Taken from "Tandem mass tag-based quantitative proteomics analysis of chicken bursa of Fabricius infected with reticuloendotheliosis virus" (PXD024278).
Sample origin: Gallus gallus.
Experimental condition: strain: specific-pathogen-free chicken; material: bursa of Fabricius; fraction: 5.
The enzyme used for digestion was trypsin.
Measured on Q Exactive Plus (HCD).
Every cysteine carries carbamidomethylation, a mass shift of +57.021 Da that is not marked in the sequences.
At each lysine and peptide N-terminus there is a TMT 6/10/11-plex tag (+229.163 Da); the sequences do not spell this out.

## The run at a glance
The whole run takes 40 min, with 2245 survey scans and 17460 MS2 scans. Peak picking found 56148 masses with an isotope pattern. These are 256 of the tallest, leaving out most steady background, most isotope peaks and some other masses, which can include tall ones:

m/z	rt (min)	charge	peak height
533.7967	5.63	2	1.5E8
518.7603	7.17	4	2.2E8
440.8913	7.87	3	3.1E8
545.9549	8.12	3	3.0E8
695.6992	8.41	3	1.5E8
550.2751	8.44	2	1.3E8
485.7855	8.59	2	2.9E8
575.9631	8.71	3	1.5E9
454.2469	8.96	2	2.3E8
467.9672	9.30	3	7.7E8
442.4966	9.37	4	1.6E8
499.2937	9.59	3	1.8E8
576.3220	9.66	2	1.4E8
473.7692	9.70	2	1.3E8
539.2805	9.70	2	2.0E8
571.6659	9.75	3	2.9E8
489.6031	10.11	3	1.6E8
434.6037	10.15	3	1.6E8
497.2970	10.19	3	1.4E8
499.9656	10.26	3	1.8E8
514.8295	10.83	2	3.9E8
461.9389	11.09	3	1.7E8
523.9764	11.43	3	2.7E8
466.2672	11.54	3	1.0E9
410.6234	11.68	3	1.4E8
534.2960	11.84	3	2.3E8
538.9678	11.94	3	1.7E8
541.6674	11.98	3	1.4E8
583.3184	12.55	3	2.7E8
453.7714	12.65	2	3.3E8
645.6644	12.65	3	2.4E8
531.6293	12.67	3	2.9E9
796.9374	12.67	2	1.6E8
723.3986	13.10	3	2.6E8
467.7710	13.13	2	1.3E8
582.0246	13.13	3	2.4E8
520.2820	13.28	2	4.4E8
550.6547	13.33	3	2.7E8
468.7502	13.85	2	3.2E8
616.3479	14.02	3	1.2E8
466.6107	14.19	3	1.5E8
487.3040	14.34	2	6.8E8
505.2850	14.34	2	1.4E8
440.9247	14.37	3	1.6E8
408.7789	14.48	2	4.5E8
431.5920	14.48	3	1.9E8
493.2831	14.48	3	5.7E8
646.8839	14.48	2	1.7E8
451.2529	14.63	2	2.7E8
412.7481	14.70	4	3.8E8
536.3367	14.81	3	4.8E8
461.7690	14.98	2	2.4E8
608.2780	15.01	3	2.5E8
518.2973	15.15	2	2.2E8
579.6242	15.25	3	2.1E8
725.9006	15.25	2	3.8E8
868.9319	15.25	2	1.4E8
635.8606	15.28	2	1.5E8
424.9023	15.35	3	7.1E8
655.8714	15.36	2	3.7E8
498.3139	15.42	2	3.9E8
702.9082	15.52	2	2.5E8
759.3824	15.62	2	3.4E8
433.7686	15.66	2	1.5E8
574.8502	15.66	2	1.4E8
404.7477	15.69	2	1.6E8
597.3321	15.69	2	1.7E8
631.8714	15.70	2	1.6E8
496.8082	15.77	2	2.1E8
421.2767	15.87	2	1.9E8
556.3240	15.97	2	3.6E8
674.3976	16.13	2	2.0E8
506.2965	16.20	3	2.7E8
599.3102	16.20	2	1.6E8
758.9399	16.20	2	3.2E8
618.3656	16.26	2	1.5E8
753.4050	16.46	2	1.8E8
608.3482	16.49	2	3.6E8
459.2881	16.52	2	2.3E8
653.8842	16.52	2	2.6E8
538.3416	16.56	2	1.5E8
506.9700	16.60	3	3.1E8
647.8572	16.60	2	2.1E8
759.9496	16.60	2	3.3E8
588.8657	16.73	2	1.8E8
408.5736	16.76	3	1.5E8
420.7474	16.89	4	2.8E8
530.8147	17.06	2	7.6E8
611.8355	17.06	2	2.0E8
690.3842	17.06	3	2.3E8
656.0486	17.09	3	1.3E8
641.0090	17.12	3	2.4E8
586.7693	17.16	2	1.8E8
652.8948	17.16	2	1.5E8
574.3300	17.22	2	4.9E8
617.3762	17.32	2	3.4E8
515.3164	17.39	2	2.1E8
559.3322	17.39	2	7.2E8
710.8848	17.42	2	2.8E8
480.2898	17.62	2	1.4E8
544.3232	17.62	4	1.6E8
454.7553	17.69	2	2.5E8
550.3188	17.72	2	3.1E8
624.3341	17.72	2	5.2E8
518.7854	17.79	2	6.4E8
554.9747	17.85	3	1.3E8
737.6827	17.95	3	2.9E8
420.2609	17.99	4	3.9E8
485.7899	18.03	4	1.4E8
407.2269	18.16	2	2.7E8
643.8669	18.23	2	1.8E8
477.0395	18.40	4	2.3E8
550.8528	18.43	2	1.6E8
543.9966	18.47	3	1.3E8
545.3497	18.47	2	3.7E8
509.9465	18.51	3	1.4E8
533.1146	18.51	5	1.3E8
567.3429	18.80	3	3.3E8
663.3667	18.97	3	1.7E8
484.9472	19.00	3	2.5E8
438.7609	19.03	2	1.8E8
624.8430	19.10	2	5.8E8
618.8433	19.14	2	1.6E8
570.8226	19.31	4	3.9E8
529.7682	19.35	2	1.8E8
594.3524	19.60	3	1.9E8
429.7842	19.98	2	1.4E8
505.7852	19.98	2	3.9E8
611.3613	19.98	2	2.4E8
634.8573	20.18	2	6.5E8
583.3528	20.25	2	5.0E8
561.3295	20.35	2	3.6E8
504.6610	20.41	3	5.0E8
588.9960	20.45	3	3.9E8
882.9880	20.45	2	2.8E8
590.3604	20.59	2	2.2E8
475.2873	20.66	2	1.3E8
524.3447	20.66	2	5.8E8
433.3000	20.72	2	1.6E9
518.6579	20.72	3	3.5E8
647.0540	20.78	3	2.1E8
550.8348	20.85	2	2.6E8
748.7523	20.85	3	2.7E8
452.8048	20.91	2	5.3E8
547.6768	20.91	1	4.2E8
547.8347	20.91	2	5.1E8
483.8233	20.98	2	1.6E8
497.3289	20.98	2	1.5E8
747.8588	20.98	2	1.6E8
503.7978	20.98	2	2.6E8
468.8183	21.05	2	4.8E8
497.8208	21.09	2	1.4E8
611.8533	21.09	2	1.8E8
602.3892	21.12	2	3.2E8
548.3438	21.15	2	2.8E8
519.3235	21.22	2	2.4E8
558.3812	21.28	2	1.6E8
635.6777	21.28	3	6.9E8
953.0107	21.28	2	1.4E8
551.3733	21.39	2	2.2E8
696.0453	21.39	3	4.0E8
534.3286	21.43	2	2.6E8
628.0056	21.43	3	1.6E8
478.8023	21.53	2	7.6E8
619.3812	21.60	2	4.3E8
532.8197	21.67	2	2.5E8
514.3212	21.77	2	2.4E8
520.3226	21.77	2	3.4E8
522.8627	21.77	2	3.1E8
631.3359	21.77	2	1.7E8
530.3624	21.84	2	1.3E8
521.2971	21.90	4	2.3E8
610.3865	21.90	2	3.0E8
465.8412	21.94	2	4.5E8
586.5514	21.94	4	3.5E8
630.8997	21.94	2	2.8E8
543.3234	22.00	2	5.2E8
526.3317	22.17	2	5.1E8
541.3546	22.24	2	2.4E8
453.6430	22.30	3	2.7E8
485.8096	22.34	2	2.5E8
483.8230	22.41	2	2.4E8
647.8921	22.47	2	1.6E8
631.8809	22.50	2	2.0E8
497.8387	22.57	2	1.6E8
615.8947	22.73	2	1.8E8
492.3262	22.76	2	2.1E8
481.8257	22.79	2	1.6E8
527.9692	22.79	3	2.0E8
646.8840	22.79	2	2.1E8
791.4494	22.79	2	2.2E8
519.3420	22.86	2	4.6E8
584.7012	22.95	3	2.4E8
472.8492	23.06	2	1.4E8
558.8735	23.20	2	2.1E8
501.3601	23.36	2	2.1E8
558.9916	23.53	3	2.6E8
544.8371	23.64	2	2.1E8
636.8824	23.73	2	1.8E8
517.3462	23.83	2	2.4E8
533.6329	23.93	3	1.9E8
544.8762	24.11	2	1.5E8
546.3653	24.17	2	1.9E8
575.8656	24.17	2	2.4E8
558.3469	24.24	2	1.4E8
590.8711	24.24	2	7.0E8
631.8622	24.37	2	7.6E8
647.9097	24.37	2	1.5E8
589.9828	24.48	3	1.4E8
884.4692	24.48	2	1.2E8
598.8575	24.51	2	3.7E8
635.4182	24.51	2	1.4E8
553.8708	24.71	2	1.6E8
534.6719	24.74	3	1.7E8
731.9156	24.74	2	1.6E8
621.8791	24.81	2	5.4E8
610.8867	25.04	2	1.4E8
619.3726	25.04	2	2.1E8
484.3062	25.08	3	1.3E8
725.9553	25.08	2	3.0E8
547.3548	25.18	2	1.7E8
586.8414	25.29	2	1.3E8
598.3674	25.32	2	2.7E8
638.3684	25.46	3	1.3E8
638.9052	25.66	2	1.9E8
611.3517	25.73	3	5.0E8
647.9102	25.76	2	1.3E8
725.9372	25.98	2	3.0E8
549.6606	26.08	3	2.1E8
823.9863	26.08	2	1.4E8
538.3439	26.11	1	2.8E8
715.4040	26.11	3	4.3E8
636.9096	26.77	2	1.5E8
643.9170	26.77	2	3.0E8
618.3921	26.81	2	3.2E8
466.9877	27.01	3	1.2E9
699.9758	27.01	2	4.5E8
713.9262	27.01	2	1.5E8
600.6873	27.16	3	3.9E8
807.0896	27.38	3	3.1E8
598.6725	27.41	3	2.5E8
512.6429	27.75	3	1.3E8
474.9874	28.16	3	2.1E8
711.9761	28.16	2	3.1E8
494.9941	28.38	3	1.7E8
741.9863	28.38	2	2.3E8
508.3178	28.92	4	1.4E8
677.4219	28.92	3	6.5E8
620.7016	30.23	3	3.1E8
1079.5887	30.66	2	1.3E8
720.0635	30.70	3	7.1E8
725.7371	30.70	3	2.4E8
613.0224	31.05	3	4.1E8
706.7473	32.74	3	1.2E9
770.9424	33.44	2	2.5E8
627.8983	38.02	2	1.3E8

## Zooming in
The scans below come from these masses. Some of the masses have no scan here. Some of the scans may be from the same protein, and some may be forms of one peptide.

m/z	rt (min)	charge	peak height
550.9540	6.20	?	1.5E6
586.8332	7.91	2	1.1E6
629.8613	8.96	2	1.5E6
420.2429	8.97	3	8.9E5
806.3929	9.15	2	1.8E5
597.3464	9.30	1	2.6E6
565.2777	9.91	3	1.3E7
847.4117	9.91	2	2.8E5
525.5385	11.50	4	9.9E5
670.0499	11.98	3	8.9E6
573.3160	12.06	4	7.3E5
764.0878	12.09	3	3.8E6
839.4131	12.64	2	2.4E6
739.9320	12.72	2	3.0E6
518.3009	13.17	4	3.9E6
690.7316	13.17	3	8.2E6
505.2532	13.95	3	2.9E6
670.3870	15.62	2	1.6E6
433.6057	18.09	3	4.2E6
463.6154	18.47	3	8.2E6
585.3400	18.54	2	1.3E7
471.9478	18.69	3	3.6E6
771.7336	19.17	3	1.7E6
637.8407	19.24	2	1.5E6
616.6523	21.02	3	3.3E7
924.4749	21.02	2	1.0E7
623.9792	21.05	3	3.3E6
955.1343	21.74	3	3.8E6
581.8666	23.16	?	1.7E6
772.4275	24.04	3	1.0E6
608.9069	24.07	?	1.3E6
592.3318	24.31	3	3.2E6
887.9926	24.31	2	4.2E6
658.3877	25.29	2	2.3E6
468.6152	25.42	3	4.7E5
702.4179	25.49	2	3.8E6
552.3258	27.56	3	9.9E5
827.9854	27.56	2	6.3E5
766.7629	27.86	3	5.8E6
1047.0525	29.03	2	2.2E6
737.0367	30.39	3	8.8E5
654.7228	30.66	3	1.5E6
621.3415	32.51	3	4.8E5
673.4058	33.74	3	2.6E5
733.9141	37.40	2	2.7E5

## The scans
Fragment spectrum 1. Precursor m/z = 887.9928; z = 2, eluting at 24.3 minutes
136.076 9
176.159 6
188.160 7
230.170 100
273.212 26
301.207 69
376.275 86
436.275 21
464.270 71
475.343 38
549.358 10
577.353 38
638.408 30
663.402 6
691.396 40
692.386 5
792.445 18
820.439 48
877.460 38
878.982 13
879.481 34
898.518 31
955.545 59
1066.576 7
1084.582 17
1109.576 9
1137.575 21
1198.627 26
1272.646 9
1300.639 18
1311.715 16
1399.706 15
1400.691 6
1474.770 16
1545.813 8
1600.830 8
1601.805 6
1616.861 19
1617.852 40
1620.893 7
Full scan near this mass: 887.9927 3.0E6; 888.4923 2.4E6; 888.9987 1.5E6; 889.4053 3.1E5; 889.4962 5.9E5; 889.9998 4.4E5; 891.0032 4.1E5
Ion assignments: 136.076 (immonium Y), 230.170 (cleaved tag), 273.212 (a1), 301.207 (b1), 376.275 (y1), 436.275 (a2), 464.270 (b2), 475.343 (y2), 549.358 (a3), 577.353 (b3), 638.408 (y3), 663.402 (a4), 691.396 (b4), 792.445 (a5), 820.439 (b5), 877.460 (b6), 878.982 (precursor-H2O²⁺), 879.481 (precursor-NH3²⁺), 898.518 (y5), 955.545 (y6), 1066.576 (y7-H2O), 1084.582 (y7), 1109.576 (a8), 1137.575 (b8), 1198.627 (y8), 1272.646 (a9), 1300.639 (b9), 1311.715 (y9), 1399.706 (b10), 1474.770 (y10)
Possible sequences:
* AYLNEGPYYVK (prob. 99%)
From: 26S proteasome non-ATPase regulatory subunit 5 (PSMD5, A0A8V1AGU4)

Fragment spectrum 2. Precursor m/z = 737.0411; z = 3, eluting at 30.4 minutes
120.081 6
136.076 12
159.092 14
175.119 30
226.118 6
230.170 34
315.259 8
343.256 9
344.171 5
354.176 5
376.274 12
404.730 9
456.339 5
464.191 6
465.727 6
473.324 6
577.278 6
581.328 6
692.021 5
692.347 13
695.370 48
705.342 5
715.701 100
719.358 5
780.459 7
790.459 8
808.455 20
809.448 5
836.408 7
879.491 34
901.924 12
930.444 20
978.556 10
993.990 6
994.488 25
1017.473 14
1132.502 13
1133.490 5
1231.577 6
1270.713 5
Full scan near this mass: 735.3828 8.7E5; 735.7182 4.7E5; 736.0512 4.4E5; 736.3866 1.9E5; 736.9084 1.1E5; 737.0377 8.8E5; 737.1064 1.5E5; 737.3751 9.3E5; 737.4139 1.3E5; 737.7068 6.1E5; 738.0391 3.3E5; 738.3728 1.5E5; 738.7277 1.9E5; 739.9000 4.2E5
Ion assignments: 120.081 (immonium F), 175.119 (y1), 226.118 (internal-PQ), 230.170 (cleaved tag), 354.176 (internal-PQQ), 464.191 (y3), 465.727 (y7²⁺), 577.278 (y4), 581.328 (b3), 695.370 (b4), 705.342 (y5), 780.459 (a5), 808.455 (b5), 879.491 (b6), 930.444 (y7), 978.556 (b7), 1017.473 (y8), 1132.502 (y9), 1231.577 (y10)
Possible sequences:
* FFGNLAVVDSPQQICER (prob. 90%)
From: 26S proteasome non-ATPase regulatory subunit 5 (PSMD5, A0A8V1AGU4)

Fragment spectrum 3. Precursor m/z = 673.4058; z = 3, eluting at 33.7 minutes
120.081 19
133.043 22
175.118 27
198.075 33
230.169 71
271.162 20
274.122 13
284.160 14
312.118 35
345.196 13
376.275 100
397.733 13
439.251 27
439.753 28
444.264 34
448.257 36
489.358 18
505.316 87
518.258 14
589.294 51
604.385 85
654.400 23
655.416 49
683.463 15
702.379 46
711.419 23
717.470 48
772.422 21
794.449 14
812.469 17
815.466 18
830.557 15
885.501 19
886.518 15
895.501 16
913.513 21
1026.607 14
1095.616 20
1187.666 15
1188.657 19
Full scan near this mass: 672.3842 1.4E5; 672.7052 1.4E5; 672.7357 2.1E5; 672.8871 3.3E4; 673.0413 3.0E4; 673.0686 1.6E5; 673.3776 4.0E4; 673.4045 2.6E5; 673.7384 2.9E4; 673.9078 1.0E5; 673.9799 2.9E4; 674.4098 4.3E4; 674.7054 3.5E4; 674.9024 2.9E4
Ion assignments: 133.043 (immonium C(cam)), 230.169 (cleaved tag), 274.122 (internal-LC), 345.196 (b1), 376.275 (y1), 444.264 (b2), 505.316 (y2), 604.385 (y3), 654.400 (b4), 711.419 (b5), 717.470 (y4), 812.469 (b6), 830.557 (y5), 895.501 (b7-H2O), 913.513 (b7), 1026.607 (b8)
Possible sequences:
* DVPLGTTLCIIVEK picked at isotope +2 (prob. 90%)
From: Acetyltransferase component of pyruvate dehydrogenase complex (DLAT, A0A8V0ZWH3)

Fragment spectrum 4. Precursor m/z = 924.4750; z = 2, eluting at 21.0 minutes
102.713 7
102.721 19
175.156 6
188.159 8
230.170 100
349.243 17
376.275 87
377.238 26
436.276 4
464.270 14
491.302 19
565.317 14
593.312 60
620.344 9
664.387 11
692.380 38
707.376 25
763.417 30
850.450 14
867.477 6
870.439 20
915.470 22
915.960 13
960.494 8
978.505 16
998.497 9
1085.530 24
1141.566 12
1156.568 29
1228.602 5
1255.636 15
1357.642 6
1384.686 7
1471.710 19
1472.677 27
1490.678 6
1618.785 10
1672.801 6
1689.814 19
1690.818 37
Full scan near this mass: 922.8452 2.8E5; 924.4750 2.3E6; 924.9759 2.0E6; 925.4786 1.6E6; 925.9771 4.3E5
Ion assignments: 230.170 (cleaved tag), 349.243 (a1), 376.275 (y1), 377.238 (b1), 436.276 (a2), 464.270 (b2), 491.302 (y2), 565.317 (a3), 593.312 (b3), 620.344 (y3), 664.387 (a4), 692.380 (b4), 707.376 (y4), 763.417 (b5), 850.450 (b6), 870.439 (y5), 915.470 (precursor-H2O²⁺), 915.960 (precursor-NH3²⁺), 960.494 (b7-H2O), 978.505 (b7), 998.497 (y6), 1085.530 (y7), 1141.566 (b8), 1156.568 (y8), 1228.602 (b9), 1255.636 (y9), 1357.642 (b10), 1384.686 (y10), 1471.710 (y11), 1472.677 (b11)
Possible sequences:
* FSEVASQYSEDK (prob. 99%)
From: Peptidyl-prolyl cis-trans isomerase (PIN4, F1NCD7)

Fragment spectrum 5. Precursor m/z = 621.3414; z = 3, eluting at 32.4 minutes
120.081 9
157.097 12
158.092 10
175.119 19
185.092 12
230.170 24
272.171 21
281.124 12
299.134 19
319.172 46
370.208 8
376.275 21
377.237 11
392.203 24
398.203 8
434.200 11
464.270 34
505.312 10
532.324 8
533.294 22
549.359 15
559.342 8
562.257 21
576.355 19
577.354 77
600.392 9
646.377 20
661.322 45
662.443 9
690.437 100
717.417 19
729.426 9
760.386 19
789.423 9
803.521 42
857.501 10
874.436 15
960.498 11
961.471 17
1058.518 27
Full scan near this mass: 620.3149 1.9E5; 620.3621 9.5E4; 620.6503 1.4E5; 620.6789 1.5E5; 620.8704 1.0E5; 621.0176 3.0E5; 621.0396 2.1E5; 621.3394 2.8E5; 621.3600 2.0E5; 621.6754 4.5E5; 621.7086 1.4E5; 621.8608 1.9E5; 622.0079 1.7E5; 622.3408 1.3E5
Ion assignments: 120.081 (immonium F), 158.092 (y1-NH3), 175.119 (y1), 230.170 (cleaved tag), 272.171 (y2), 532.324 (y4), 533.294 (b3), 646.377 (b4), 717.417 (b5), 789.423 (y6), 960.498 (b8)
Possible sequences:
* ATMIAAGDLQEFIPR (prob. 99%)
From: Anaphase-promoting complex subunit 1 (ANAPC1, A0A8V0ZB40)

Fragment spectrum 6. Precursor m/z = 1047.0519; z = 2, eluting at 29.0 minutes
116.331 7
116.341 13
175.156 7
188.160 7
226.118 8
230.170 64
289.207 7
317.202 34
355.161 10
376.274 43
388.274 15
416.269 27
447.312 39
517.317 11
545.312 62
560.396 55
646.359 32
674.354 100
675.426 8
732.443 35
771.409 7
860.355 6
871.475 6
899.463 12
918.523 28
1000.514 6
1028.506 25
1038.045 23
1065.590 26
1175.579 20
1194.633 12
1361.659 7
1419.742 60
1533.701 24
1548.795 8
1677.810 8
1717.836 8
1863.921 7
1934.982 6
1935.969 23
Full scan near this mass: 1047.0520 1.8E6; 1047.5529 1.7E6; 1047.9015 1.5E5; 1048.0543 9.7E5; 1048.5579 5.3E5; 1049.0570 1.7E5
Ion assignments: 226.118 (internal-PQ), 230.170 (cleaved tag), 289.207 (a1), 317.202 (b1), 355.161 (internal-EPQ), 376.274 (y1), 388.274 (a2), 416.269 (b2), 447.312 (y2), 517.317 (a3), 545.312 (b3), 560.396 (y3), 646.359 (a4), 674.354 (b4), 675.426 (y4), 732.443 (y5), 771.409 (b5), 871.475 (a6), 899.463 (b6), 918.523 (y6), 1000.514 (a7), 1028.506 (b7), 1038.045 (precursor-H2O²⁺), 1065.590 (y7), 1175.579 (b8), 1194.633 (y8), 1361.659 (b9), 1419.742 (y10), 1533.701 (b11), 1548.795 (y11), 1717.836 (b13)
Possible sequences:
* SVEEPQEFWGDIAK (prob. 99%)
From: Propionate--CoA ligase (ACSS2, A0A8V0ZV64)

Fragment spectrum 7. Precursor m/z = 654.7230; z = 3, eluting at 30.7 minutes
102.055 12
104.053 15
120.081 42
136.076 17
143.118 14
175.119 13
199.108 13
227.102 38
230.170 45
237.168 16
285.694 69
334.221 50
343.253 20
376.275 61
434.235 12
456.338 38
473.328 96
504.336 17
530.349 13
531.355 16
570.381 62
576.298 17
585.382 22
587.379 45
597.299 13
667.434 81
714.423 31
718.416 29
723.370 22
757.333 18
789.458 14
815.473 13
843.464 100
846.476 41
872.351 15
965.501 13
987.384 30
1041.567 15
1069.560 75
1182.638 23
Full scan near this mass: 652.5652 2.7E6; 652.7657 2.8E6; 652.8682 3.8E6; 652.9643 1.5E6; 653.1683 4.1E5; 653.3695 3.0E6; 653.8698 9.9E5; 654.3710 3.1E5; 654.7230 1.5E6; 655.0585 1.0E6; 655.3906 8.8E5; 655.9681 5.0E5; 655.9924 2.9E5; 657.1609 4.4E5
Ion assignments: 102.055 (immonium E), 199.108 (internal-EP-CO), 227.102 (internal-EP), 230.170 (cleaved tag), 237.168 (y2²⁺), 285.694 (y3²⁺), 334.221 (y4²⁺), 343.253 (b1), 376.275 (y1), 456.338 (b2), 473.328 (y2), 570.381 (y3), 585.382 (b3), 667.434 (y4), 714.423 (b4), 815.473 (a5), 843.464 (b5), 1041.567 (a7), 1069.560 (b7), 1182.638 (b8)
Possible sequences:
* LLEEEPELLPPPK (prob. 99%)
From: Centrosomal protein 131 (CEP131, A0A8V1ADG7)

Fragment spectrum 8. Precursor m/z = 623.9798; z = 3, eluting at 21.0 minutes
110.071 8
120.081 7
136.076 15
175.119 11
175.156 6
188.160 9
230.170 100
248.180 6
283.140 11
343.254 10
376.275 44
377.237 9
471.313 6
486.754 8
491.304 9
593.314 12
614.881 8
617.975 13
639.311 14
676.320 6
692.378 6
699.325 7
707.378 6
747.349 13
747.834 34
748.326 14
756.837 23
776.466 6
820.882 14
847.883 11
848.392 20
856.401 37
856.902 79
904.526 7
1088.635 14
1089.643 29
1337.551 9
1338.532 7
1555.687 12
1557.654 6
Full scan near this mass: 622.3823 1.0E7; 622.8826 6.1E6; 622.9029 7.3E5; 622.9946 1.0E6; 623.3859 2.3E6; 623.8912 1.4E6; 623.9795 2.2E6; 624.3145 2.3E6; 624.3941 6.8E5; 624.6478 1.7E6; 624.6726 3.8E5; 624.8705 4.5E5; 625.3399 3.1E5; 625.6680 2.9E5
Ion assignments: 120.081 (immonium F), 136.076 (immonium Y), 230.170 (cleaved tag), 376.275 (y1), 377.237 (b1), 491.304 (y2), 593.314 (b3), 617.975 (precursor-H2O³⁺), 639.311 (y9²⁺), 692.378 (b4), 747.349 (y11²⁺)
Possible sequences:
* FSEVASQYSEDK + a sodium ion in place of a proton (+21.982 Da) (site open) (prob. 40%)
From: Peptidyl-prolyl cis-trans isomerase (PIN4, F1NCD7), if the peptide is right

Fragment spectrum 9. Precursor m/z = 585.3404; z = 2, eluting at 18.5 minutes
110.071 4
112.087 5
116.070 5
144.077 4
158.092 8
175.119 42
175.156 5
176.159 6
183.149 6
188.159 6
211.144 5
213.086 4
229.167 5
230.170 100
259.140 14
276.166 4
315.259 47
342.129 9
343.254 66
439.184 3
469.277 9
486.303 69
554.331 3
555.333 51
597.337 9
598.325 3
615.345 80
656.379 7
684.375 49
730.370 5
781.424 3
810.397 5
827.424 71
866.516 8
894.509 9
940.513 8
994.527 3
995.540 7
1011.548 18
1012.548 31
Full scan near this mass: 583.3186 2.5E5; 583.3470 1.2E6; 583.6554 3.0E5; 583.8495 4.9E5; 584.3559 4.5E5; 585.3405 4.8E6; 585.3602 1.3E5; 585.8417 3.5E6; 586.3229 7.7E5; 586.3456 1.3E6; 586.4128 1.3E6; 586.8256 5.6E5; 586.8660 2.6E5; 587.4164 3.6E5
Ion assignments: 112.087 (immonium R-NH3), 158.092 (y1-NH3), 175.119 (y1), 183.149 (internal-PI-CO), 211.144 (internal-PI), 213.086 (internal-PD), 230.170 (cleaved tag), 259.140 (y2-NH3), 276.166 (y2), 315.259 (a1), 342.129 (internal-PDE), 343.254 (b1), 439.184 (internal-PDEP), 469.277 (y4-NH3), 486.303 (y4), 555.333 (b3), 597.337 (y5-H2O), 615.345 (y5), 656.379 (a4), 684.375 (b4), 730.370 (y6), 781.424 (b5), 810.397 (y7-NH3), 827.424 (y7), 866.516 (a6), 894.509 (b6)
Possible sequences:
* LPDEPITR (prob. 99%)
From: Large ribosomal subunit protein bL9m (LOC121107538, A0A8V1AGX4)

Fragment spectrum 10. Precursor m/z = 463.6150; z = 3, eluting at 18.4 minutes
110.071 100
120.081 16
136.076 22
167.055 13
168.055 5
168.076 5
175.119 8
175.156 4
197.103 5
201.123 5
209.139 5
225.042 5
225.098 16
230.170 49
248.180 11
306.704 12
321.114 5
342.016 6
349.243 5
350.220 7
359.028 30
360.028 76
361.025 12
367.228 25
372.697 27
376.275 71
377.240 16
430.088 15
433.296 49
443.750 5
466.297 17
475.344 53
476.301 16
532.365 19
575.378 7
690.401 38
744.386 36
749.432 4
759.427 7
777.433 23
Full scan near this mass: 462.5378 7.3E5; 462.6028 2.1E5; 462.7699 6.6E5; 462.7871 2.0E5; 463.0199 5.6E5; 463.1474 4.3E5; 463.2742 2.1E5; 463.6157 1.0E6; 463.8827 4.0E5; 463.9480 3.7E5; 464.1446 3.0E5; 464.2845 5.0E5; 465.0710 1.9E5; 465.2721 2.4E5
Ion assignments: 110.071 (immonium H), 136.076 (immonium Y), 230.170 (cleaved tag), 367.228 (b1), 372.697 (b4²⁺), 376.275 (y1), 433.296 (y2), 466.297 (b2), 532.365 (y3), 744.386 (b4)
Possible sequences:
* HVYDIVGK (prob. 99%)
From: Neurolysin, mitochondrial (NLN, A0A8V0YM53)

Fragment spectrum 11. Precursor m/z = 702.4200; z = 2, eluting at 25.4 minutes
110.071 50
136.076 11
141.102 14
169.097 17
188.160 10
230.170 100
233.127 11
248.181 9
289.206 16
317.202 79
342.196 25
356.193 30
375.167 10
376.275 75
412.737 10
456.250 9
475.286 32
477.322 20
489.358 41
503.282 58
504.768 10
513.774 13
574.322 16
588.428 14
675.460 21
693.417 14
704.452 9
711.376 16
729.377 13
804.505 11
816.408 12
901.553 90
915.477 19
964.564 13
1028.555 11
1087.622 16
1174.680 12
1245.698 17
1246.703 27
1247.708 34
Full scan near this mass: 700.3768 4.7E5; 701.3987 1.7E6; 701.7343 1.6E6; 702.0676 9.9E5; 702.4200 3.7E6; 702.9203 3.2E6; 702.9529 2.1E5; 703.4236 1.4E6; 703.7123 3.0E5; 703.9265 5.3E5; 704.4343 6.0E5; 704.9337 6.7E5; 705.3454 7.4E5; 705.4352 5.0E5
Ion assignments: 230.170 (cleaved tag), 289.206 (a1), 317.202 (b1), 376.275 (y1), 475.286 (a2), 489.358 (y2), 503.282 (b2), 588.428 (y3), 675.460 (y4), 693.417 (precursor-H2O²⁺), 729.377 (b4), 804.505 (y5), 816.408 (b5), 901.553 (y6), 915.477 (b6), 1028.555 (b7)
Possible sequences:
* SWPESVIK (prob. 99%)
From: Malic enzyme (Q90XC0)
Likely co-fragmented peptide: LCAHISNIPYNITK [z=3] - 477.322 (y2), 574.322 (b3), 704.452 (y4), 711.376 (b4), 964.564 (y6)

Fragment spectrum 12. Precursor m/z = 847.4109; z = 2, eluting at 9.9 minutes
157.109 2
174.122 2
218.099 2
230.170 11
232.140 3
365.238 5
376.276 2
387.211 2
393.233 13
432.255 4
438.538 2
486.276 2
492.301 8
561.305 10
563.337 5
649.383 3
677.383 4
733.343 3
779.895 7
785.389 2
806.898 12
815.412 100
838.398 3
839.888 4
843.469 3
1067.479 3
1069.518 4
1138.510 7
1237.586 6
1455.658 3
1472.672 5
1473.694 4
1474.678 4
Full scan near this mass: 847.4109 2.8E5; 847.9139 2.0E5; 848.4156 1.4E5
Ion assignments: 157.109 (y1-H2O), 230.170 (cleaved tag), 232.140 (y2), 365.238 (a1), 393.233 (b1), 432.255 (y4), 492.301 (b2), 561.305 (y5), 563.337 (b3), 649.383 (a4), 677.383 (b4), 733.343 (y7), 815.412 (precursor-CH4SO²⁺), 838.398 (precursor-H2O²⁺), 1067.479 (y10-CH4SO), 1069.518 (b8-CH4SO), 1237.586 (y12-CH4SO)
Possible sequences:
* YVANM[+15.9949]HGDETVGR (prob. 99%)
From: Carboxypeptidase M (CPM, E1C041)

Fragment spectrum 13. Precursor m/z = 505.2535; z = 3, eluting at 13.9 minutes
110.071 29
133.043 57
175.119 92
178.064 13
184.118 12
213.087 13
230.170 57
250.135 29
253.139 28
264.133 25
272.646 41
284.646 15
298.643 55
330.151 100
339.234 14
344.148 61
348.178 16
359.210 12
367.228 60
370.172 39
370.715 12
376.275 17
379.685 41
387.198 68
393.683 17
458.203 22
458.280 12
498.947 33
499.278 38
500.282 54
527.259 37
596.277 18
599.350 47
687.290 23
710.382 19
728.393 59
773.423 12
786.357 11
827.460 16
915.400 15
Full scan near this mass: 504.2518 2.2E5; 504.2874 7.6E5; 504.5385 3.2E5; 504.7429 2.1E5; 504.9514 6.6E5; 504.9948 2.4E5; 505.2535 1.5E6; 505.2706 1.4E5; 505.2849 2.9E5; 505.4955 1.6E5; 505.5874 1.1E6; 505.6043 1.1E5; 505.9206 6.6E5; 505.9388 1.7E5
Ion assignments: 110.071 (immonium H), 133.043 (immonium C(cam)), 175.119 (y1), 184.118 (b1²⁺), 213.087 (internal-PD), 230.170 (cleaved tag), 264.133 (b2²⁺), 339.234 (a1), 344.148 (b3²⁺), 367.228 (b1), 370.172 (y3-NH3), 387.198 (y3), 393.683 (b4²⁺), 458.203 (b5²⁺), 500.282 (y4), 527.259 (b2), 599.350 (y5), 687.290 (b3), 710.382 (y6-H2O), 728.393 (y6), 786.357 (b4), 827.460 (y7), 915.400 (b5)
Possible sequences:
* HCCVEVLPDR (prob. 99%)
From: DEF6 guanine nucleotide exchange factor (DEF6, A0A8V1A6R2)

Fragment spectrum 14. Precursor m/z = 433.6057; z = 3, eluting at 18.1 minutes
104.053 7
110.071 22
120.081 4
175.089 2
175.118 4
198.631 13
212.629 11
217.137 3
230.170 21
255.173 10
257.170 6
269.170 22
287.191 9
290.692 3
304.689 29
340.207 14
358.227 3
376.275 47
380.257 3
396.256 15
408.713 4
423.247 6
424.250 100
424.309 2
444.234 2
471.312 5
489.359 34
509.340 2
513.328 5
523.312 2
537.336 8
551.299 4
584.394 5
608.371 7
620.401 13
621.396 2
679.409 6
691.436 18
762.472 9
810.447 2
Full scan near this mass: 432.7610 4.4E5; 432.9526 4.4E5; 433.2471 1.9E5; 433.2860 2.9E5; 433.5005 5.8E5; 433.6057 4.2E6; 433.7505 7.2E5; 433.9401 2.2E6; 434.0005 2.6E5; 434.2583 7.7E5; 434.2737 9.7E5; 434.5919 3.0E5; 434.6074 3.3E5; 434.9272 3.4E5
Ion assignments: 104.053 (immonium M), 110.071 (immonium H), 212.629 (b2²⁺), 230.170 (cleaved tag), 269.170 (b3²⁺), 287.191 (b1), 304.689 (b4²⁺), 340.207 (b5²⁺), 376.275 (y1), 396.256 (a2), 424.250 (b2), 489.359 (y2), 509.340 (a3), 537.336 (b3), 608.371 (b4), 620.401 (y3), 679.409 (b5), 691.436 (y4), 762.472 (y5), 810.447 (b6)
Possible sequences:
* GHIAAMLK (prob. 99%)
From: Malic enzyme (Q90XC0)

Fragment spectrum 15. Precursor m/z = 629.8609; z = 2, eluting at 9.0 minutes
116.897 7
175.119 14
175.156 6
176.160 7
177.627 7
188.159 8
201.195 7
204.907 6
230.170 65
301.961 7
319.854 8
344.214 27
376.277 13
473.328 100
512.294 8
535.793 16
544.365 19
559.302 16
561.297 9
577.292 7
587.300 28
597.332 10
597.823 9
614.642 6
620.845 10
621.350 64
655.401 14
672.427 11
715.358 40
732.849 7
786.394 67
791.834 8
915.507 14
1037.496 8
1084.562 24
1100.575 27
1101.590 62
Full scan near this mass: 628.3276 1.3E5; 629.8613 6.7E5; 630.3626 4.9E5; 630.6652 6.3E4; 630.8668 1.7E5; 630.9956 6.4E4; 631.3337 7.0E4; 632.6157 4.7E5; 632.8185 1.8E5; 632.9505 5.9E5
Ion assignments: 230.170 (cleaved tag), 344.214 (b1), 376.277 (y1), 473.328 (y2), 544.365 (y3), 559.302 (a3), 587.300 (b3), 621.350 (precursor-NH3²⁺), 655.401 (y4-NH3), 672.427 (y4), 715.358 (b4), 786.394 (b5), 915.507 (y6)
Possible sequences:
* NNEQAPK (prob. 99%)
From: Brain acid soluble protein 1 homolog (BASP1, P23614)

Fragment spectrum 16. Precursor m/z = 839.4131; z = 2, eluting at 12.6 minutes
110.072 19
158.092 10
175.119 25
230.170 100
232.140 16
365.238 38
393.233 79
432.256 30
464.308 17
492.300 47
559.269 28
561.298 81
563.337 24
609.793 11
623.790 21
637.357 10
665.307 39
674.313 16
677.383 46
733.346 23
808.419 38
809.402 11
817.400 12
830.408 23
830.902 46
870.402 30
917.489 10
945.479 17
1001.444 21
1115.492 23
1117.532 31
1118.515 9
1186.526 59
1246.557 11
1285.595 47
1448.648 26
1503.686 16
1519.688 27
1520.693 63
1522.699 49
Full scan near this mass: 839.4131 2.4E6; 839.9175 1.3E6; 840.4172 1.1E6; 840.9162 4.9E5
Against scan 12, the neutral mass is about 16.00 Da lighter. The peaks in common include scan 12's b1, b2, b3, b4, y2, y4, y5 and y7.
Ion assignments: 110.072 (immonium H), 158.092 (y1-NH3), 175.119 (y1), 230.170 (cleaved tag), 232.140 (y2), 365.238 (a1), 393.233 (b1), 432.256 (y4), 464.308 (a2), 492.300 (b2), 559.269 (b8²⁺), 561.298 (y5), 563.337 (b3), 623.790 (b9²⁺), 665.307 (b10-H2O²⁺), 674.313 (b10²⁺), 677.383 (b4), 733.346 (y7), 808.419 (b5), 830.408 (precursor-H2O²⁺), 830.902 (precursor-NH3²⁺), 870.402 (y8), 917.489 (a6), 945.479 (b6), 1001.444 (y9), 1115.492 (y10), 1117.532 (b8), 1186.526 (y11), 1285.595 (y12)
Possible sequences:
* YVANMHGDETVGR (prob. 99%)
From: Carboxypeptidase M (CPM, E1C041)

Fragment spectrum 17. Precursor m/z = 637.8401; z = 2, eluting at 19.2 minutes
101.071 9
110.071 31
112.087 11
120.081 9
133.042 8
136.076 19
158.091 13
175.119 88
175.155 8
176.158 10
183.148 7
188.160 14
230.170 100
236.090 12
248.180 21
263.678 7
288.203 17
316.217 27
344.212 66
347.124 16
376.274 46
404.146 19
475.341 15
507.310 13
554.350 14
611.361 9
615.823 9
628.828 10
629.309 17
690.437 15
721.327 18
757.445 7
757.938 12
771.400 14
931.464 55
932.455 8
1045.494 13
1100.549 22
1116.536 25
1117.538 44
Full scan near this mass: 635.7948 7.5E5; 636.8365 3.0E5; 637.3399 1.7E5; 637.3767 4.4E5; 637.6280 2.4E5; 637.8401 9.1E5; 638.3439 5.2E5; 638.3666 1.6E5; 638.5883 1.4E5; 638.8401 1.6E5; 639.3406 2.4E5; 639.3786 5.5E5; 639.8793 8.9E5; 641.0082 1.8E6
Ion assignments: 112.087 (immonium R-NH3), 133.042 (immonium C(cam)), 158.091 (y1-NH3), 175.119 (y1), 230.170 (cleaved tag), 316.217 (a1), 344.212 (b1), 554.350 (b3), 628.828 (precursor-H2O²⁺), 721.327 (y6), 771.400 (b5), 931.464 (y8), 1100.549 (b8)
Possible sequences:
* NPIGCLTDR (prob. 99%)
From: PAN2-PAN3 deadenylation complex subunit PAN3 (PAN3, A0A8V0XQH3)

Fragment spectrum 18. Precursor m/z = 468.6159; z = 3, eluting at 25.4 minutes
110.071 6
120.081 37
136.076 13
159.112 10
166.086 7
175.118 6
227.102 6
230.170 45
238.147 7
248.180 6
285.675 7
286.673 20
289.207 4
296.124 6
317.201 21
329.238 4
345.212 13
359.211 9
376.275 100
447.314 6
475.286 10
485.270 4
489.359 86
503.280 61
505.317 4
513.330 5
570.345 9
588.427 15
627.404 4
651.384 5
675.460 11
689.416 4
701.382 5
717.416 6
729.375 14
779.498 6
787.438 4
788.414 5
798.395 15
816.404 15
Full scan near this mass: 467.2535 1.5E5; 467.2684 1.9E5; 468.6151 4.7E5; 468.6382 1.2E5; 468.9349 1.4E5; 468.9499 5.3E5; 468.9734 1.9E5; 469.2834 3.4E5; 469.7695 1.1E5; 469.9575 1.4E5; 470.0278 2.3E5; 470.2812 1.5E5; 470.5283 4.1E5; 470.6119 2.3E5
The same neutral mass as scan 11, at another charge and at about the same time. Recurring here: scan 11's b1, b2, b4, b5, y1, y2, y3 and y4.
Ion assignments: 227.102 (internal-PE), 230.170 (cleaved tag), 289.207 (a1), 317.201 (b1), 376.275 (y1), 475.286 (a2), 485.270 (b2-H2O), 489.359 (y2), 503.280 (b2), 588.427 (y3), 675.460 (y4), 701.382 (a4), 729.375 (b4), 788.414 (a5), 798.395 (b5-H2O), 816.404 (b5)
Possible sequences:
* SWPESVIK (prob. 99%)
From: Malic enzyme (Q90XC0)

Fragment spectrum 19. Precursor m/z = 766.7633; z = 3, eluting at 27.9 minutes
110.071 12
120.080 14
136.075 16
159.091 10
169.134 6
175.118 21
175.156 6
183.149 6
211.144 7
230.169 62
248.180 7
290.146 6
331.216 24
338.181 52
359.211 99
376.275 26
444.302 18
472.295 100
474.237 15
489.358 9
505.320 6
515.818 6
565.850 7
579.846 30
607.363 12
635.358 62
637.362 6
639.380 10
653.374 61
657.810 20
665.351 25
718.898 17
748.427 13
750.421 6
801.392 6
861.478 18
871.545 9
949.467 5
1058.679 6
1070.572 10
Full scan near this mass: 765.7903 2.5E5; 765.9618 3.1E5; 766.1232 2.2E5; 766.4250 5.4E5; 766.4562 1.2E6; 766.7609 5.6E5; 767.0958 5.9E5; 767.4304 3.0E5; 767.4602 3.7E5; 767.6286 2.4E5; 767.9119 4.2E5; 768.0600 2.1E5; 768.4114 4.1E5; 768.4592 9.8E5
Ion assignments: 120.080 (immonium F), 136.075 (immonium Y), 175.118 (y1), 183.149 (internal-PL-CO), 211.144 (internal-PL), 230.169 (cleaved tag), 331.216 (b1), 338.181 (y2), 472.295 (b5²⁺), 515.818 (b6²⁺), 579.846 (b7²⁺), 653.374 (b8²⁺), 718.898 (b9²⁺), 861.478 (y7)
Possible sequences:
* TKPSASQFMPLVVDYR picked at isotope +1 (prob. 99%)
From: Polyribonucleotide nucleotidyltransferase 1, mitochondrial (PNPT1, A0A1D5NZ09)

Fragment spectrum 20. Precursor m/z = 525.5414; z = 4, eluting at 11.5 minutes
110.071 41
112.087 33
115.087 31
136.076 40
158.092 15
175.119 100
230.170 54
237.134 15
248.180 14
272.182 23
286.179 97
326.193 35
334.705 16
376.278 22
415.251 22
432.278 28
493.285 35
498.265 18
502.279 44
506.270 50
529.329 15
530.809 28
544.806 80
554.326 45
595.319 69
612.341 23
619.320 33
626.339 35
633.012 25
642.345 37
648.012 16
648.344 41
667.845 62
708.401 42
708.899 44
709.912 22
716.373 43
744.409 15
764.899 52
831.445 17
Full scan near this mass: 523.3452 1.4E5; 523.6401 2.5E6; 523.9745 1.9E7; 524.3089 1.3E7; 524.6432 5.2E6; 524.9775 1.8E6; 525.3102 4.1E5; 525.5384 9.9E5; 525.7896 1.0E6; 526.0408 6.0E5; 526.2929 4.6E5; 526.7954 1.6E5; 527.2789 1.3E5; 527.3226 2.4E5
Ion assignments: 112.087 (immonium R-NH3), 136.076 (immonium Y), 158.092 (y1-NH3), 175.119 (y1), 230.170 (cleaved tag), 286.179 (b4²⁺), 326.193 (b5-NH3²⁺), 334.705 (b5²⁺), 415.251 (b3), 498.265 (y4), 502.279 (b12³⁺), 506.270 (y8²⁺), 544.806 (b9²⁺), 554.326 (b4-NH3), 595.319 (y5), 619.320 (y10²⁺), 626.339 (b10²⁺), 642.345 (b16³⁺), 667.845 (y11²⁺), 716.373 (y12²⁺), 764.899 (y13²⁺), 831.445 (y7-NH3)
Possible sequences:
* AGGRPPPPEYPRPPPER (prob. 99%)
From: non-specific serine/threonine protein kinase (PAK4, A0A8V0Y955)

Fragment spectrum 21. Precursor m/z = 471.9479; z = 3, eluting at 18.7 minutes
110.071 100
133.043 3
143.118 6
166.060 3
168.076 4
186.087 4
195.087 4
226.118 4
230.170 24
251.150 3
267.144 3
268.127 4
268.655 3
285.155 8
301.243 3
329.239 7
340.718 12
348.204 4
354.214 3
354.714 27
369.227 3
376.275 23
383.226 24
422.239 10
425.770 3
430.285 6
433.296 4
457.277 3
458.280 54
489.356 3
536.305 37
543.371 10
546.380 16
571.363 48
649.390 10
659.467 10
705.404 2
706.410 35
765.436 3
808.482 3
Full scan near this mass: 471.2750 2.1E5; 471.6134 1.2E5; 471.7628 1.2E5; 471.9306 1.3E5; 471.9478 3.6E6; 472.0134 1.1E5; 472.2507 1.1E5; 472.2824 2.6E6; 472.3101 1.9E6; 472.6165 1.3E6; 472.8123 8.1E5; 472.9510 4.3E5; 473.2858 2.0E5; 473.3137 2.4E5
Ion assignments: 110.071 (immonium H), 133.043 (immonium C(cam)), 195.087 (internal-HG), 230.170 (cleaved tag), 251.150 (internal-IH), 268.655 (y2²⁺), 301.243 (a1), 329.239 (b1), 354.714 (b4²⁺), 376.275 (y1), 383.226 (b5²⁺), 422.239 (y5²⁺), 430.285 (a2), 458.280 (b2), 536.305 (y2), 543.371 (a3), 571.363 (b3), 649.390 (y3), 706.410 (y4), 765.436 (b5)
Possible sequences:
* VEIHGLCK (prob. 99%)
From: WD repeat-containing protein 81 (WDR81, A0A8V1ANI3)

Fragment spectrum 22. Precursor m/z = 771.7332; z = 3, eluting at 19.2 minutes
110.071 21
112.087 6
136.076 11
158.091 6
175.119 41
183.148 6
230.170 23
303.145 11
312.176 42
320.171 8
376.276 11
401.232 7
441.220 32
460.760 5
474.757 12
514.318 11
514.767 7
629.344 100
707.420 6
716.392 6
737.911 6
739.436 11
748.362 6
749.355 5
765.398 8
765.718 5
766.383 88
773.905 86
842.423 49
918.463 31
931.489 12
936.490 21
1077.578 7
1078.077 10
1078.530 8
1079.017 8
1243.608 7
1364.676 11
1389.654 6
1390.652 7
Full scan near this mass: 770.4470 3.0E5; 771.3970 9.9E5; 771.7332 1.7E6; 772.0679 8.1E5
Ion assignments: 110.071 (immonium H), 112.087 (immonium R-NH3), 136.076 (immonium Y), 158.091 (y1-NH3), 175.119 (y1), 230.170 (cleaved tag), 312.176 (y2), 320.171 (internal-YR), 401.232 (b2), 441.220 (y3), 474.757 (b6²⁺), 514.318 (b3), 514.767 (b7-NH3²⁺), 629.344 (b4), 716.392 (b11²⁺), 749.355 (y6-NH3), 765.398 (precursor-H2O³⁺), 765.718 (precursor-NH3³⁺), 766.383 (y6), 773.905 (b12²⁺), 842.423 (y14²⁺), 931.489 (b6-NH3), 936.490 (b15²⁺), 1364.676 (y12)
Possible sequences:
* GNLDYRPLTTADPIDEHR picked at isotope +1 (prob. 99%)
From: Kinesin-like protein KIF2A (KIF2A, Q5ZKV8)

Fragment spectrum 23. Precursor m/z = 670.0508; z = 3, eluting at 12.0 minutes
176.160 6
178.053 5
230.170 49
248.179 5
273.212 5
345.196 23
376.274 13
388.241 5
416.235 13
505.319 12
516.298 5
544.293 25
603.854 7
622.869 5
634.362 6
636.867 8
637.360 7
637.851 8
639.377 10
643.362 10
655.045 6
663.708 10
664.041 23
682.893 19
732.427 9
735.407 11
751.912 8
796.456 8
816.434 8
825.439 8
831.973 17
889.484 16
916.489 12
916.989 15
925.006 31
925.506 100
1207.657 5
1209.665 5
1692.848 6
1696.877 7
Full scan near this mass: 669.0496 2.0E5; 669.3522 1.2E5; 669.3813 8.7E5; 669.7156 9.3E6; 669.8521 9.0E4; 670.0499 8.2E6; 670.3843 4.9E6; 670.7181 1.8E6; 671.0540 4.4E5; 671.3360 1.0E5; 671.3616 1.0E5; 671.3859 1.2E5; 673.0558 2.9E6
Ion assignments: 230.170 (cleaved tag), 345.196 (b1), 376.274 (y1), 388.241 (a2), 416.235 (b2), 505.319 (y2), 516.298 (a3), 544.293 (b3), 603.854 (y6²⁺), 634.362 (y3), 636.867 (b8²⁺), 639.377 (y7²⁺), 643.362 (b4), 663.708 (precursor-H2O³⁺), 664.041 (precursor-NH3³⁺), 682.893 (y8²⁺), 732.427 (y9²⁺), 735.407 (y4), 751.912 (b10²⁺), 796.456 (y10²⁺), 816.434 (b11²⁺), 831.973 (y11²⁺)
Possible sequences:
* DAQVSANKTEEK picked at isotope +1 (prob. 99%)
From: Brain acid soluble protein 1 homolog (BASP1, P23614)

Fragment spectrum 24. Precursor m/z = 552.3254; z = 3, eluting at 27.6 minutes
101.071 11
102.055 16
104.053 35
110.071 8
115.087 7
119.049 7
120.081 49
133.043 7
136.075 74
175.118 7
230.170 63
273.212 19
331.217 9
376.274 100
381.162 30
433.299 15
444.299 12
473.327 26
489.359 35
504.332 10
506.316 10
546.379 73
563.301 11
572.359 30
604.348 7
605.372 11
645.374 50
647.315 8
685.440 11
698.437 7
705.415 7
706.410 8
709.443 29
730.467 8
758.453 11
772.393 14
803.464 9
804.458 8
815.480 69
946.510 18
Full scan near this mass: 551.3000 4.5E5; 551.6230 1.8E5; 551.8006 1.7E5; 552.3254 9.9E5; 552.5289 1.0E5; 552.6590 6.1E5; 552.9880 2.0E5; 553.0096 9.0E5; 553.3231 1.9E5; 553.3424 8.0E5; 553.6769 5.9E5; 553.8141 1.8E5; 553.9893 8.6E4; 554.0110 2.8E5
Ion assignments: 104.053 (immonium M), 136.075 (immonium Y), 230.170 (cleaved tag), 331.217 (b1), 376.274 (y1), 444.299 (b2), 489.359 (y2), 546.379 (y3), 645.374 (b4), 709.443 (y4), 730.467 (a5), 758.453 (b5), 815.480 (b6)
Possible sequences:
* TISNLGMYGIK (prob. 99%)
From: Acetyltransferase component of pyruvate dehydrogenase complex (DLAT, A0A8V0ZWH3)

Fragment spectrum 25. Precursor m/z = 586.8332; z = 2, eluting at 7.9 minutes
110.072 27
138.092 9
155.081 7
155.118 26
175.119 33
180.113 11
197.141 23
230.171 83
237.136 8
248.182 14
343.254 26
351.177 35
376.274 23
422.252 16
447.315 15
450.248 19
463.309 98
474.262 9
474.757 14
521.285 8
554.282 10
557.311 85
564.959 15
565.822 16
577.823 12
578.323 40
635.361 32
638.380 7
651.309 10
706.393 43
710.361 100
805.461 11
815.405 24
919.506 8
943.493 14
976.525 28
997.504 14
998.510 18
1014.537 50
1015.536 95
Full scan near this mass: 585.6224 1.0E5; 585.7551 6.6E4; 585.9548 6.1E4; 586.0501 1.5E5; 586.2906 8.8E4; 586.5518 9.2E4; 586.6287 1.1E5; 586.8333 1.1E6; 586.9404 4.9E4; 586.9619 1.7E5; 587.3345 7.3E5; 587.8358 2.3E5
Ion assignments: nothing assigned
Possible sequences: none found

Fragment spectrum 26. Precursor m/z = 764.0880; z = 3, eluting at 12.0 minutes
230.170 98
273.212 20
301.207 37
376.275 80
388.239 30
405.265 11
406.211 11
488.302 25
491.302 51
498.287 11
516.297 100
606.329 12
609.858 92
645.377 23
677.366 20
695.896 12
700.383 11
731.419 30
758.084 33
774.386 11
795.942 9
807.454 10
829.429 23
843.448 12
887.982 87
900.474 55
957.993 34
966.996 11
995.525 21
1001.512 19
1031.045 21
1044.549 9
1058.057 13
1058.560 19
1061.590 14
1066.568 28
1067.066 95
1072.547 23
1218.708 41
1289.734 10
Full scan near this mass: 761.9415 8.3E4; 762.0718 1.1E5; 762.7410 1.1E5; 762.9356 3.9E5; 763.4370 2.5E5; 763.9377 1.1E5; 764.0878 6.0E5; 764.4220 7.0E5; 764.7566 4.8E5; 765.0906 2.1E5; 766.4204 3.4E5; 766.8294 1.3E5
Ion assignments: 230.170 (cleaved tag), 273.212 (a1), 301.207 (b1), 376.275 (y1), 388.239 (b2), 488.302 (a3), 491.302 (y2), 498.287 (b3-H2O), 516.297 (b3), 606.329 (y3), 609.858 (y7²⁺), 645.377 (y8²⁺), 677.366 (y4), 695.896 (y9²⁺), 700.383 (b5), 731.419 (y10²⁺), 758.084 (precursor-H2O³⁺), 795.942 (y11²⁺), 807.454 (b12²⁺), 829.429 (b6), 887.982 (y13²⁺), 957.993 (b15²⁺), 995.525 (y15²⁺), 1001.512 (b8), 1044.549 (a9), 1072.547 (b9), 1218.708 (y7), 1289.734 (y8)
Possible sequences:
* ASQPSEATAPSKADDK (prob. 99%)
From: Brain acid soluble protein 1 homolog (BASP1, P23614)

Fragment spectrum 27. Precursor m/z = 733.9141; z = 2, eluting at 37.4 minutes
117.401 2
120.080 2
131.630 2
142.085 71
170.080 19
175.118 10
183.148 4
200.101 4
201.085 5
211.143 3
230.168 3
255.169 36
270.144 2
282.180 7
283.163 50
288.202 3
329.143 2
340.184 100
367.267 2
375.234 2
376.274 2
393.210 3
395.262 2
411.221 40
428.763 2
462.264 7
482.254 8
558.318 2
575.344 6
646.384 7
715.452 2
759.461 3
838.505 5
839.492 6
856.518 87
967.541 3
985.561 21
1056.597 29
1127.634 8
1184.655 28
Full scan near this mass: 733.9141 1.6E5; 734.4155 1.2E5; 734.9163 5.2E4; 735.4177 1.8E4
Ion assignments: nothing assigned
Possible sequences: not identified

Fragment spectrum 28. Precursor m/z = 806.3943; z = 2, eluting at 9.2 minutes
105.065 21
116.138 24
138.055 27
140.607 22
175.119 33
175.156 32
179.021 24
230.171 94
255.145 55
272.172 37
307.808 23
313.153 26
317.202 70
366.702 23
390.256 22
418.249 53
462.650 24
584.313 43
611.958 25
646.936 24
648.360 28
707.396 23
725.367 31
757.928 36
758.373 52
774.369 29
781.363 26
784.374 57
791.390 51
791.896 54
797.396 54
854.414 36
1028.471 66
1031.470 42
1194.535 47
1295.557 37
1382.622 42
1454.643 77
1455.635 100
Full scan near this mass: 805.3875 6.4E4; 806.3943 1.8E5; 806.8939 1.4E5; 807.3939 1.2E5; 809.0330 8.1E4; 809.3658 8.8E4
Ion assignments: 175.119 (y1), 230.171 (cleaved tag), 255.145 (y2-NH3), 272.172 (y2), 313.153 (internal-SPQ), 317.202 (b1), 390.256 (a2), 418.249 (b2), 584.313 (y5), 725.367 (b5), 758.373 (y7), 797.396 (precursor-H2O²⁺), 854.414 (b6), 1028.471 (b8), 1031.470 (y10), 1194.535 (y11)
Possible sequences:
* STYGSESSPQSPR (prob. 99%)
From: non-specific serine/threonine protein kinase (PAK4, A0A8V0Y955)

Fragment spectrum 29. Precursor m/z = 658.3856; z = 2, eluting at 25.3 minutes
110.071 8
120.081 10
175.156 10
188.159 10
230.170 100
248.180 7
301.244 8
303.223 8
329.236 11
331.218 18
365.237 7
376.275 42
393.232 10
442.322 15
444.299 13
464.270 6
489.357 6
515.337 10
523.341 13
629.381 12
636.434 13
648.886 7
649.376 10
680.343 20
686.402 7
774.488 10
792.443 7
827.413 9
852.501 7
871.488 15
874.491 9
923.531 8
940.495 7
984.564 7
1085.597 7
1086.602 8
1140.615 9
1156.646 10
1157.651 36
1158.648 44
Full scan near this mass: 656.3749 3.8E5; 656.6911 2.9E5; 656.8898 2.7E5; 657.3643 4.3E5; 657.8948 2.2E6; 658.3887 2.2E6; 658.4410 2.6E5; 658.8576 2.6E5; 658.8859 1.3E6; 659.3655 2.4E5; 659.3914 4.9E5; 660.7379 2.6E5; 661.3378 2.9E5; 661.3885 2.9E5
Ion assignments: 120.081 (immonium F), 230.170 (cleaved tag), 365.237 (a1), 376.275 (y1), 393.232 (b1), 464.270 (b2), 489.357 (y2), 636.434 (y3), 649.376 (precursor-H2O²⁺), 680.343 (b4), 827.413 (b5), 852.501 (y5), 923.531 (y6), 940.495 (b6)
Possible sequences:
* YATDFLK (prob. 99%)
From: Anaphase-promoting complex subunit 1 (ANAPC1, A0A8V0ZB40)

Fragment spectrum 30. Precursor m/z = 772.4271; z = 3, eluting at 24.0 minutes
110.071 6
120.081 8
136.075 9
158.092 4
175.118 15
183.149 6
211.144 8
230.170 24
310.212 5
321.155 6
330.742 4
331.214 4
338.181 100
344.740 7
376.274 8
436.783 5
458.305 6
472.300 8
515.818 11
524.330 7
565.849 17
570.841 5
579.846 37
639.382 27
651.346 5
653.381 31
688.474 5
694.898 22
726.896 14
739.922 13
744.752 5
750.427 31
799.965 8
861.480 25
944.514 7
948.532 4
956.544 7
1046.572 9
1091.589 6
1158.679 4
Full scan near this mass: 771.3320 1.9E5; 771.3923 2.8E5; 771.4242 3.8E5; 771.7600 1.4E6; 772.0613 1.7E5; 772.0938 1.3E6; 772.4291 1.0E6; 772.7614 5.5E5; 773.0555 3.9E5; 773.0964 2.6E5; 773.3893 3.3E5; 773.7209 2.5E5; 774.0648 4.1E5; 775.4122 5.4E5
Ion assignments: 120.081 (immonium F), 136.075 (immonium Y), 158.092 (y1-NH3), 175.118 (y1), 183.149 (internal-PL-CO), 211.144 (internal-PL), 230.170 (cleaved tag), 310.212 (internal-PLV), 321.155 (y2-NH3), 331.214 (b1), 338.181 (y2), 344.740 (b2²⁺), 436.783 (b4²⁺), 472.300 (b5²⁺), 515.818 (b6²⁺), 570.841 (b7-H2O²⁺), 579.846 (b7²⁺), 651.346 (y5), 653.381 (b8²⁺), 688.474 (b2), 726.896 (b9²⁺), 750.427 (precursor-CH4SO³⁺), 861.480 (y7), 944.514 (y8-CH4SO), 1091.589 (y9-CH4SO), 1158.679 (b7)
Possible sequences:
* TKPSASQFM[+15.9949]PLVVDYR picked at isotope +2 (prob. 99%)
From: Polyribonucleotide nucleotidyltransferase 1, mitochondrial (PNPT1, A0A1D5NZ09)

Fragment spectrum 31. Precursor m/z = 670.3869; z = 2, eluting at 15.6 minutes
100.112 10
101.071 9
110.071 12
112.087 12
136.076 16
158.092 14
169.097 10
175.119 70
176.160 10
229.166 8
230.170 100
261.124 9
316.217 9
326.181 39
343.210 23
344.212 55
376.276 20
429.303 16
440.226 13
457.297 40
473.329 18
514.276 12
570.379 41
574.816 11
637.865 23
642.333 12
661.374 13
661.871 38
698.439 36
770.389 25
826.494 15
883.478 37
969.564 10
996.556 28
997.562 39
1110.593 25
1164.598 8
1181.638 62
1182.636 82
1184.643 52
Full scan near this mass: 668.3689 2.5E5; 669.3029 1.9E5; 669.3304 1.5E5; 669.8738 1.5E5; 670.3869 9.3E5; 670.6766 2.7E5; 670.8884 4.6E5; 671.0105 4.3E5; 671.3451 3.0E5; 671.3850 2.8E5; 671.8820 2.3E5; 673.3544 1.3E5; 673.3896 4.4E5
Ion assignments: 101.071 (immonium Q), 112.087 (immonium R-NH3), 158.092 (y1-NH3), 169.097 (internal-PA), 175.119 (y1), 230.170 (cleaved tag), 316.217 (a1), 326.181 (y3-NH3), 343.210 (y3), 344.212 (b1), 429.303 (a2), 440.226 (y4-NH3), 457.297 (b2), 514.276 (y5), 570.379 (b3), 642.333 (y6), 661.374 (precursor-H2O²⁺), 661.871 (precursor-NH3²⁺), 698.439 (b4), 770.389 (y7), 826.494 (b5), 883.478 (y8), 969.564 (a7), 996.556 (y9), 997.562 (b7)
Possible sequences:
* NLLQQGNPAR (prob. 99%)
From: Serine/threonine-protein kinase ULK3 (ULK3, Q5ZJH6)

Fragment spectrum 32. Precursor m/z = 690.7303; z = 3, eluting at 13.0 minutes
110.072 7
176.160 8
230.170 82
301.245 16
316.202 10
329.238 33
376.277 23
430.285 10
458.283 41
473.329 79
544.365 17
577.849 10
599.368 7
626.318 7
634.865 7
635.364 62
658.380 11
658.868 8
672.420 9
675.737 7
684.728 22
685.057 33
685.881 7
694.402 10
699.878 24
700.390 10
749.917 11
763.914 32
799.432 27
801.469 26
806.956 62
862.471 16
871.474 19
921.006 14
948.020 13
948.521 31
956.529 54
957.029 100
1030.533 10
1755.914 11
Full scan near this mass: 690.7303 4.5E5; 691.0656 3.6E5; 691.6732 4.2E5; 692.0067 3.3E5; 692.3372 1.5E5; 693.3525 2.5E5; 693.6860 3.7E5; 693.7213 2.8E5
Compared with scan 15, this peptide measures about 811.46 Da heavier. Shared peaks include that scan's y1, y2, y3 and y4.
Ion assignments: 230.170 (cleaved tag), 301.245 (a1), 329.238 (b1), 376.277 (y1), 430.285 (a2), 458.283 (b2), 473.329 (y2), 544.365 (y3), 577.849 (b6²⁺), 635.364 (b7²⁺), 672.420 (y4), 684.728 (precursor-H2O³⁺), 685.057 (precursor-NH3³⁺), 685.881 (y8-NH3²⁺), 694.402 (y8²⁺), 699.878 (b8²⁺), 749.917 (y9-NH3²⁺), 763.914 (b9²⁺), 799.432 (b10²⁺), 801.469 (y5), 806.956 (y10²⁺), 862.471 (y11-H2O²⁺), 871.474 (y11²⁺), 1030.533 (y7)
Possible sequences:
* VEPQKNN[+0.9840]EQAPK (prob. 98%)
From: Brain acid soluble protein 1 homolog (BASP1, P23614)

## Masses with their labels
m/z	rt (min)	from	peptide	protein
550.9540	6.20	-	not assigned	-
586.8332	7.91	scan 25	not assigned	-
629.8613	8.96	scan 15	NNEQAPK	BASP1
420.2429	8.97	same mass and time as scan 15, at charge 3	NNEQAPK	BASP1
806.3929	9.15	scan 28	STYGSESSPQSPR	PAK4
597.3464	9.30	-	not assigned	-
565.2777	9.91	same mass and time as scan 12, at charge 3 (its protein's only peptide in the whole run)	YVANM[+15.9949]HGDETVGR	CPM (rests on one peptide)
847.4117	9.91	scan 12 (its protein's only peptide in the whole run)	YVANM[+15.9949]HGDETVGR	CPM (rests on one peptide)
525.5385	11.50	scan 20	AGGRPPPPEYPRPPPER	PAK4
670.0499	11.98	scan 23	DAQVSANKTEEK picked at isotope +1	BASP1
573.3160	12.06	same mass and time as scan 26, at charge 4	ASQPSEATAPSKADDK	BASP1
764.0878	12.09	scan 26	ASQPSEATAPSKADDK	BASP1
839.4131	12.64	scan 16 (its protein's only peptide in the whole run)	YVANMHGDETVGR	CPM (rests on one peptide)
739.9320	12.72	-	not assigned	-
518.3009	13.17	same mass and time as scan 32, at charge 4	VEPQKNN[+0.9840]EQAPK	BASP1
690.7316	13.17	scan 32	VEPQKNN[+0.9840]EQAPK	BASP1
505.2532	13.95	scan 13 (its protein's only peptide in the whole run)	HCCVEVLPDR	DEF6 (rests on one peptide)
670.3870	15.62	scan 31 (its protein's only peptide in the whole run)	NLLQQGNPAR	ULK3 (rests on one peptide)
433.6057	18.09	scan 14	GHIAAMLK	Malic enzyme (Q90XC0)
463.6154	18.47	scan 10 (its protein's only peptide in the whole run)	HVYDIVGK	NLN (rests on one peptide)
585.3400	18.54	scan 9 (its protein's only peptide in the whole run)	LPDEPITR	Large ribosomal subunit protein bL9m (A0A8V1AGX4) (rests on one peptide)
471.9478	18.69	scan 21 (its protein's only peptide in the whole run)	VEIHGLCK	WDR81 (rests on one peptide)
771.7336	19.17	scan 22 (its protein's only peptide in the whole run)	GNLDYRPLTTADPIDEHR picked at isotope +1	KIF2A (rests on one peptide)
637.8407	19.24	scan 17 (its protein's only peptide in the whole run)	NPIGCLTDR	PAN3 (rests on one peptide)
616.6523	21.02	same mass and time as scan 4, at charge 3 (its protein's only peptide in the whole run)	FSEVASQYSEDK	PIN4 (rests on one peptide)
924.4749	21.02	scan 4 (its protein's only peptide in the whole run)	FSEVASQYSEDK	PIN4 (rests on one peptide)
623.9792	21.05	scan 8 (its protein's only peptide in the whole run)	FSEVASQYSEDK with a sodium ion in place of a proton (+21.982 Da); the site is not settled (only a guess)	PIN4, if the peptide is right (rests on one peptide)
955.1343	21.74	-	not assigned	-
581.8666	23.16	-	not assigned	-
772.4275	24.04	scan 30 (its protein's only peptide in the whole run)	TKPSASQFM[+15.9949]PLVVDYR picked at isotope +2	PNPT1 (rests on one peptide)
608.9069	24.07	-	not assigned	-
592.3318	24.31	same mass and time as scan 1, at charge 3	AYLNEGPYYVK	PSMD5
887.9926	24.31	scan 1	AYLNEGPYYVK	PSMD5
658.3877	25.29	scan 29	YATDFLK	ANAPC1
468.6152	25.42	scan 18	SWPESVIK	Malic enzyme (Q90XC0)
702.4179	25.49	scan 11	SWPESVIK	Malic enzyme (Q90XC0)
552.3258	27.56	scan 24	TISNLGMYGIK	DLAT
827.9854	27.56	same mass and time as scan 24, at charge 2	TISNLGMYGIK	DLAT
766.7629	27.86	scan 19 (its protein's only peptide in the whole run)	TKPSASQFMPLVVDYR picked at isotope +1	PNPT1 (rests on one peptide)
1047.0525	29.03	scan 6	SVEEPQEFWGDIAK	ACSS2
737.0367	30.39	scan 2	FFGNLAVVDSPQQICER	PSMD5
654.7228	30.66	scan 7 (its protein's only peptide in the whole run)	LLEEEPELLPPPK	CEP131 (rests on one peptide)
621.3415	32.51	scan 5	ATMIAAGDLQEFIPR	ANAPC1
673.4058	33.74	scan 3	DVPLGTTLCIIVEK picked at isotope +2	DLAT
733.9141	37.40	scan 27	not assigned	-

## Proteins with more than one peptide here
- Scans 1 and 2: 2 peptides of 26S proteasome non-ATPase regulatory subunit 5 (PSMD5, A0A8V1AGU4). These scans cover residues 276-292 and 483-493 of its 504 residues.
- Scans 3 and 24: 2 peptides of Acetyltransferase component of pyruvate dehydrogenase complex (DLAT, A0A8V0ZWH3). These scans cover residues 263-276 and 549-559 of its 632 residues.
- Scans 5 and 29: 2 peptides of Anaphase-promoting complex subunit 1 (ANAPC1, A0A8V0ZB40). These scans cover residues 9-23 and 1496-1502 of its 1948 residues.
- Scans 11, 14 and 18: 2 peptides of Malic enzyme (Q90XC0). These scans cover residues 120-135 of its 557 residues.
- Scans 15, 23, 26 and 32: 4 peptides of Brain acid soluble protein 1 homolog (BASP1, P23614). These scans cover residues 64-75, 104-115 and 143-158 of its 244 residues.
- Scans 20 and 28: 2 peptides of non-specific serine/threonine protein kinase (PAK4, A0A8V0Y955). These scans cover residues 267-283 and 313-325 of its 746 residues.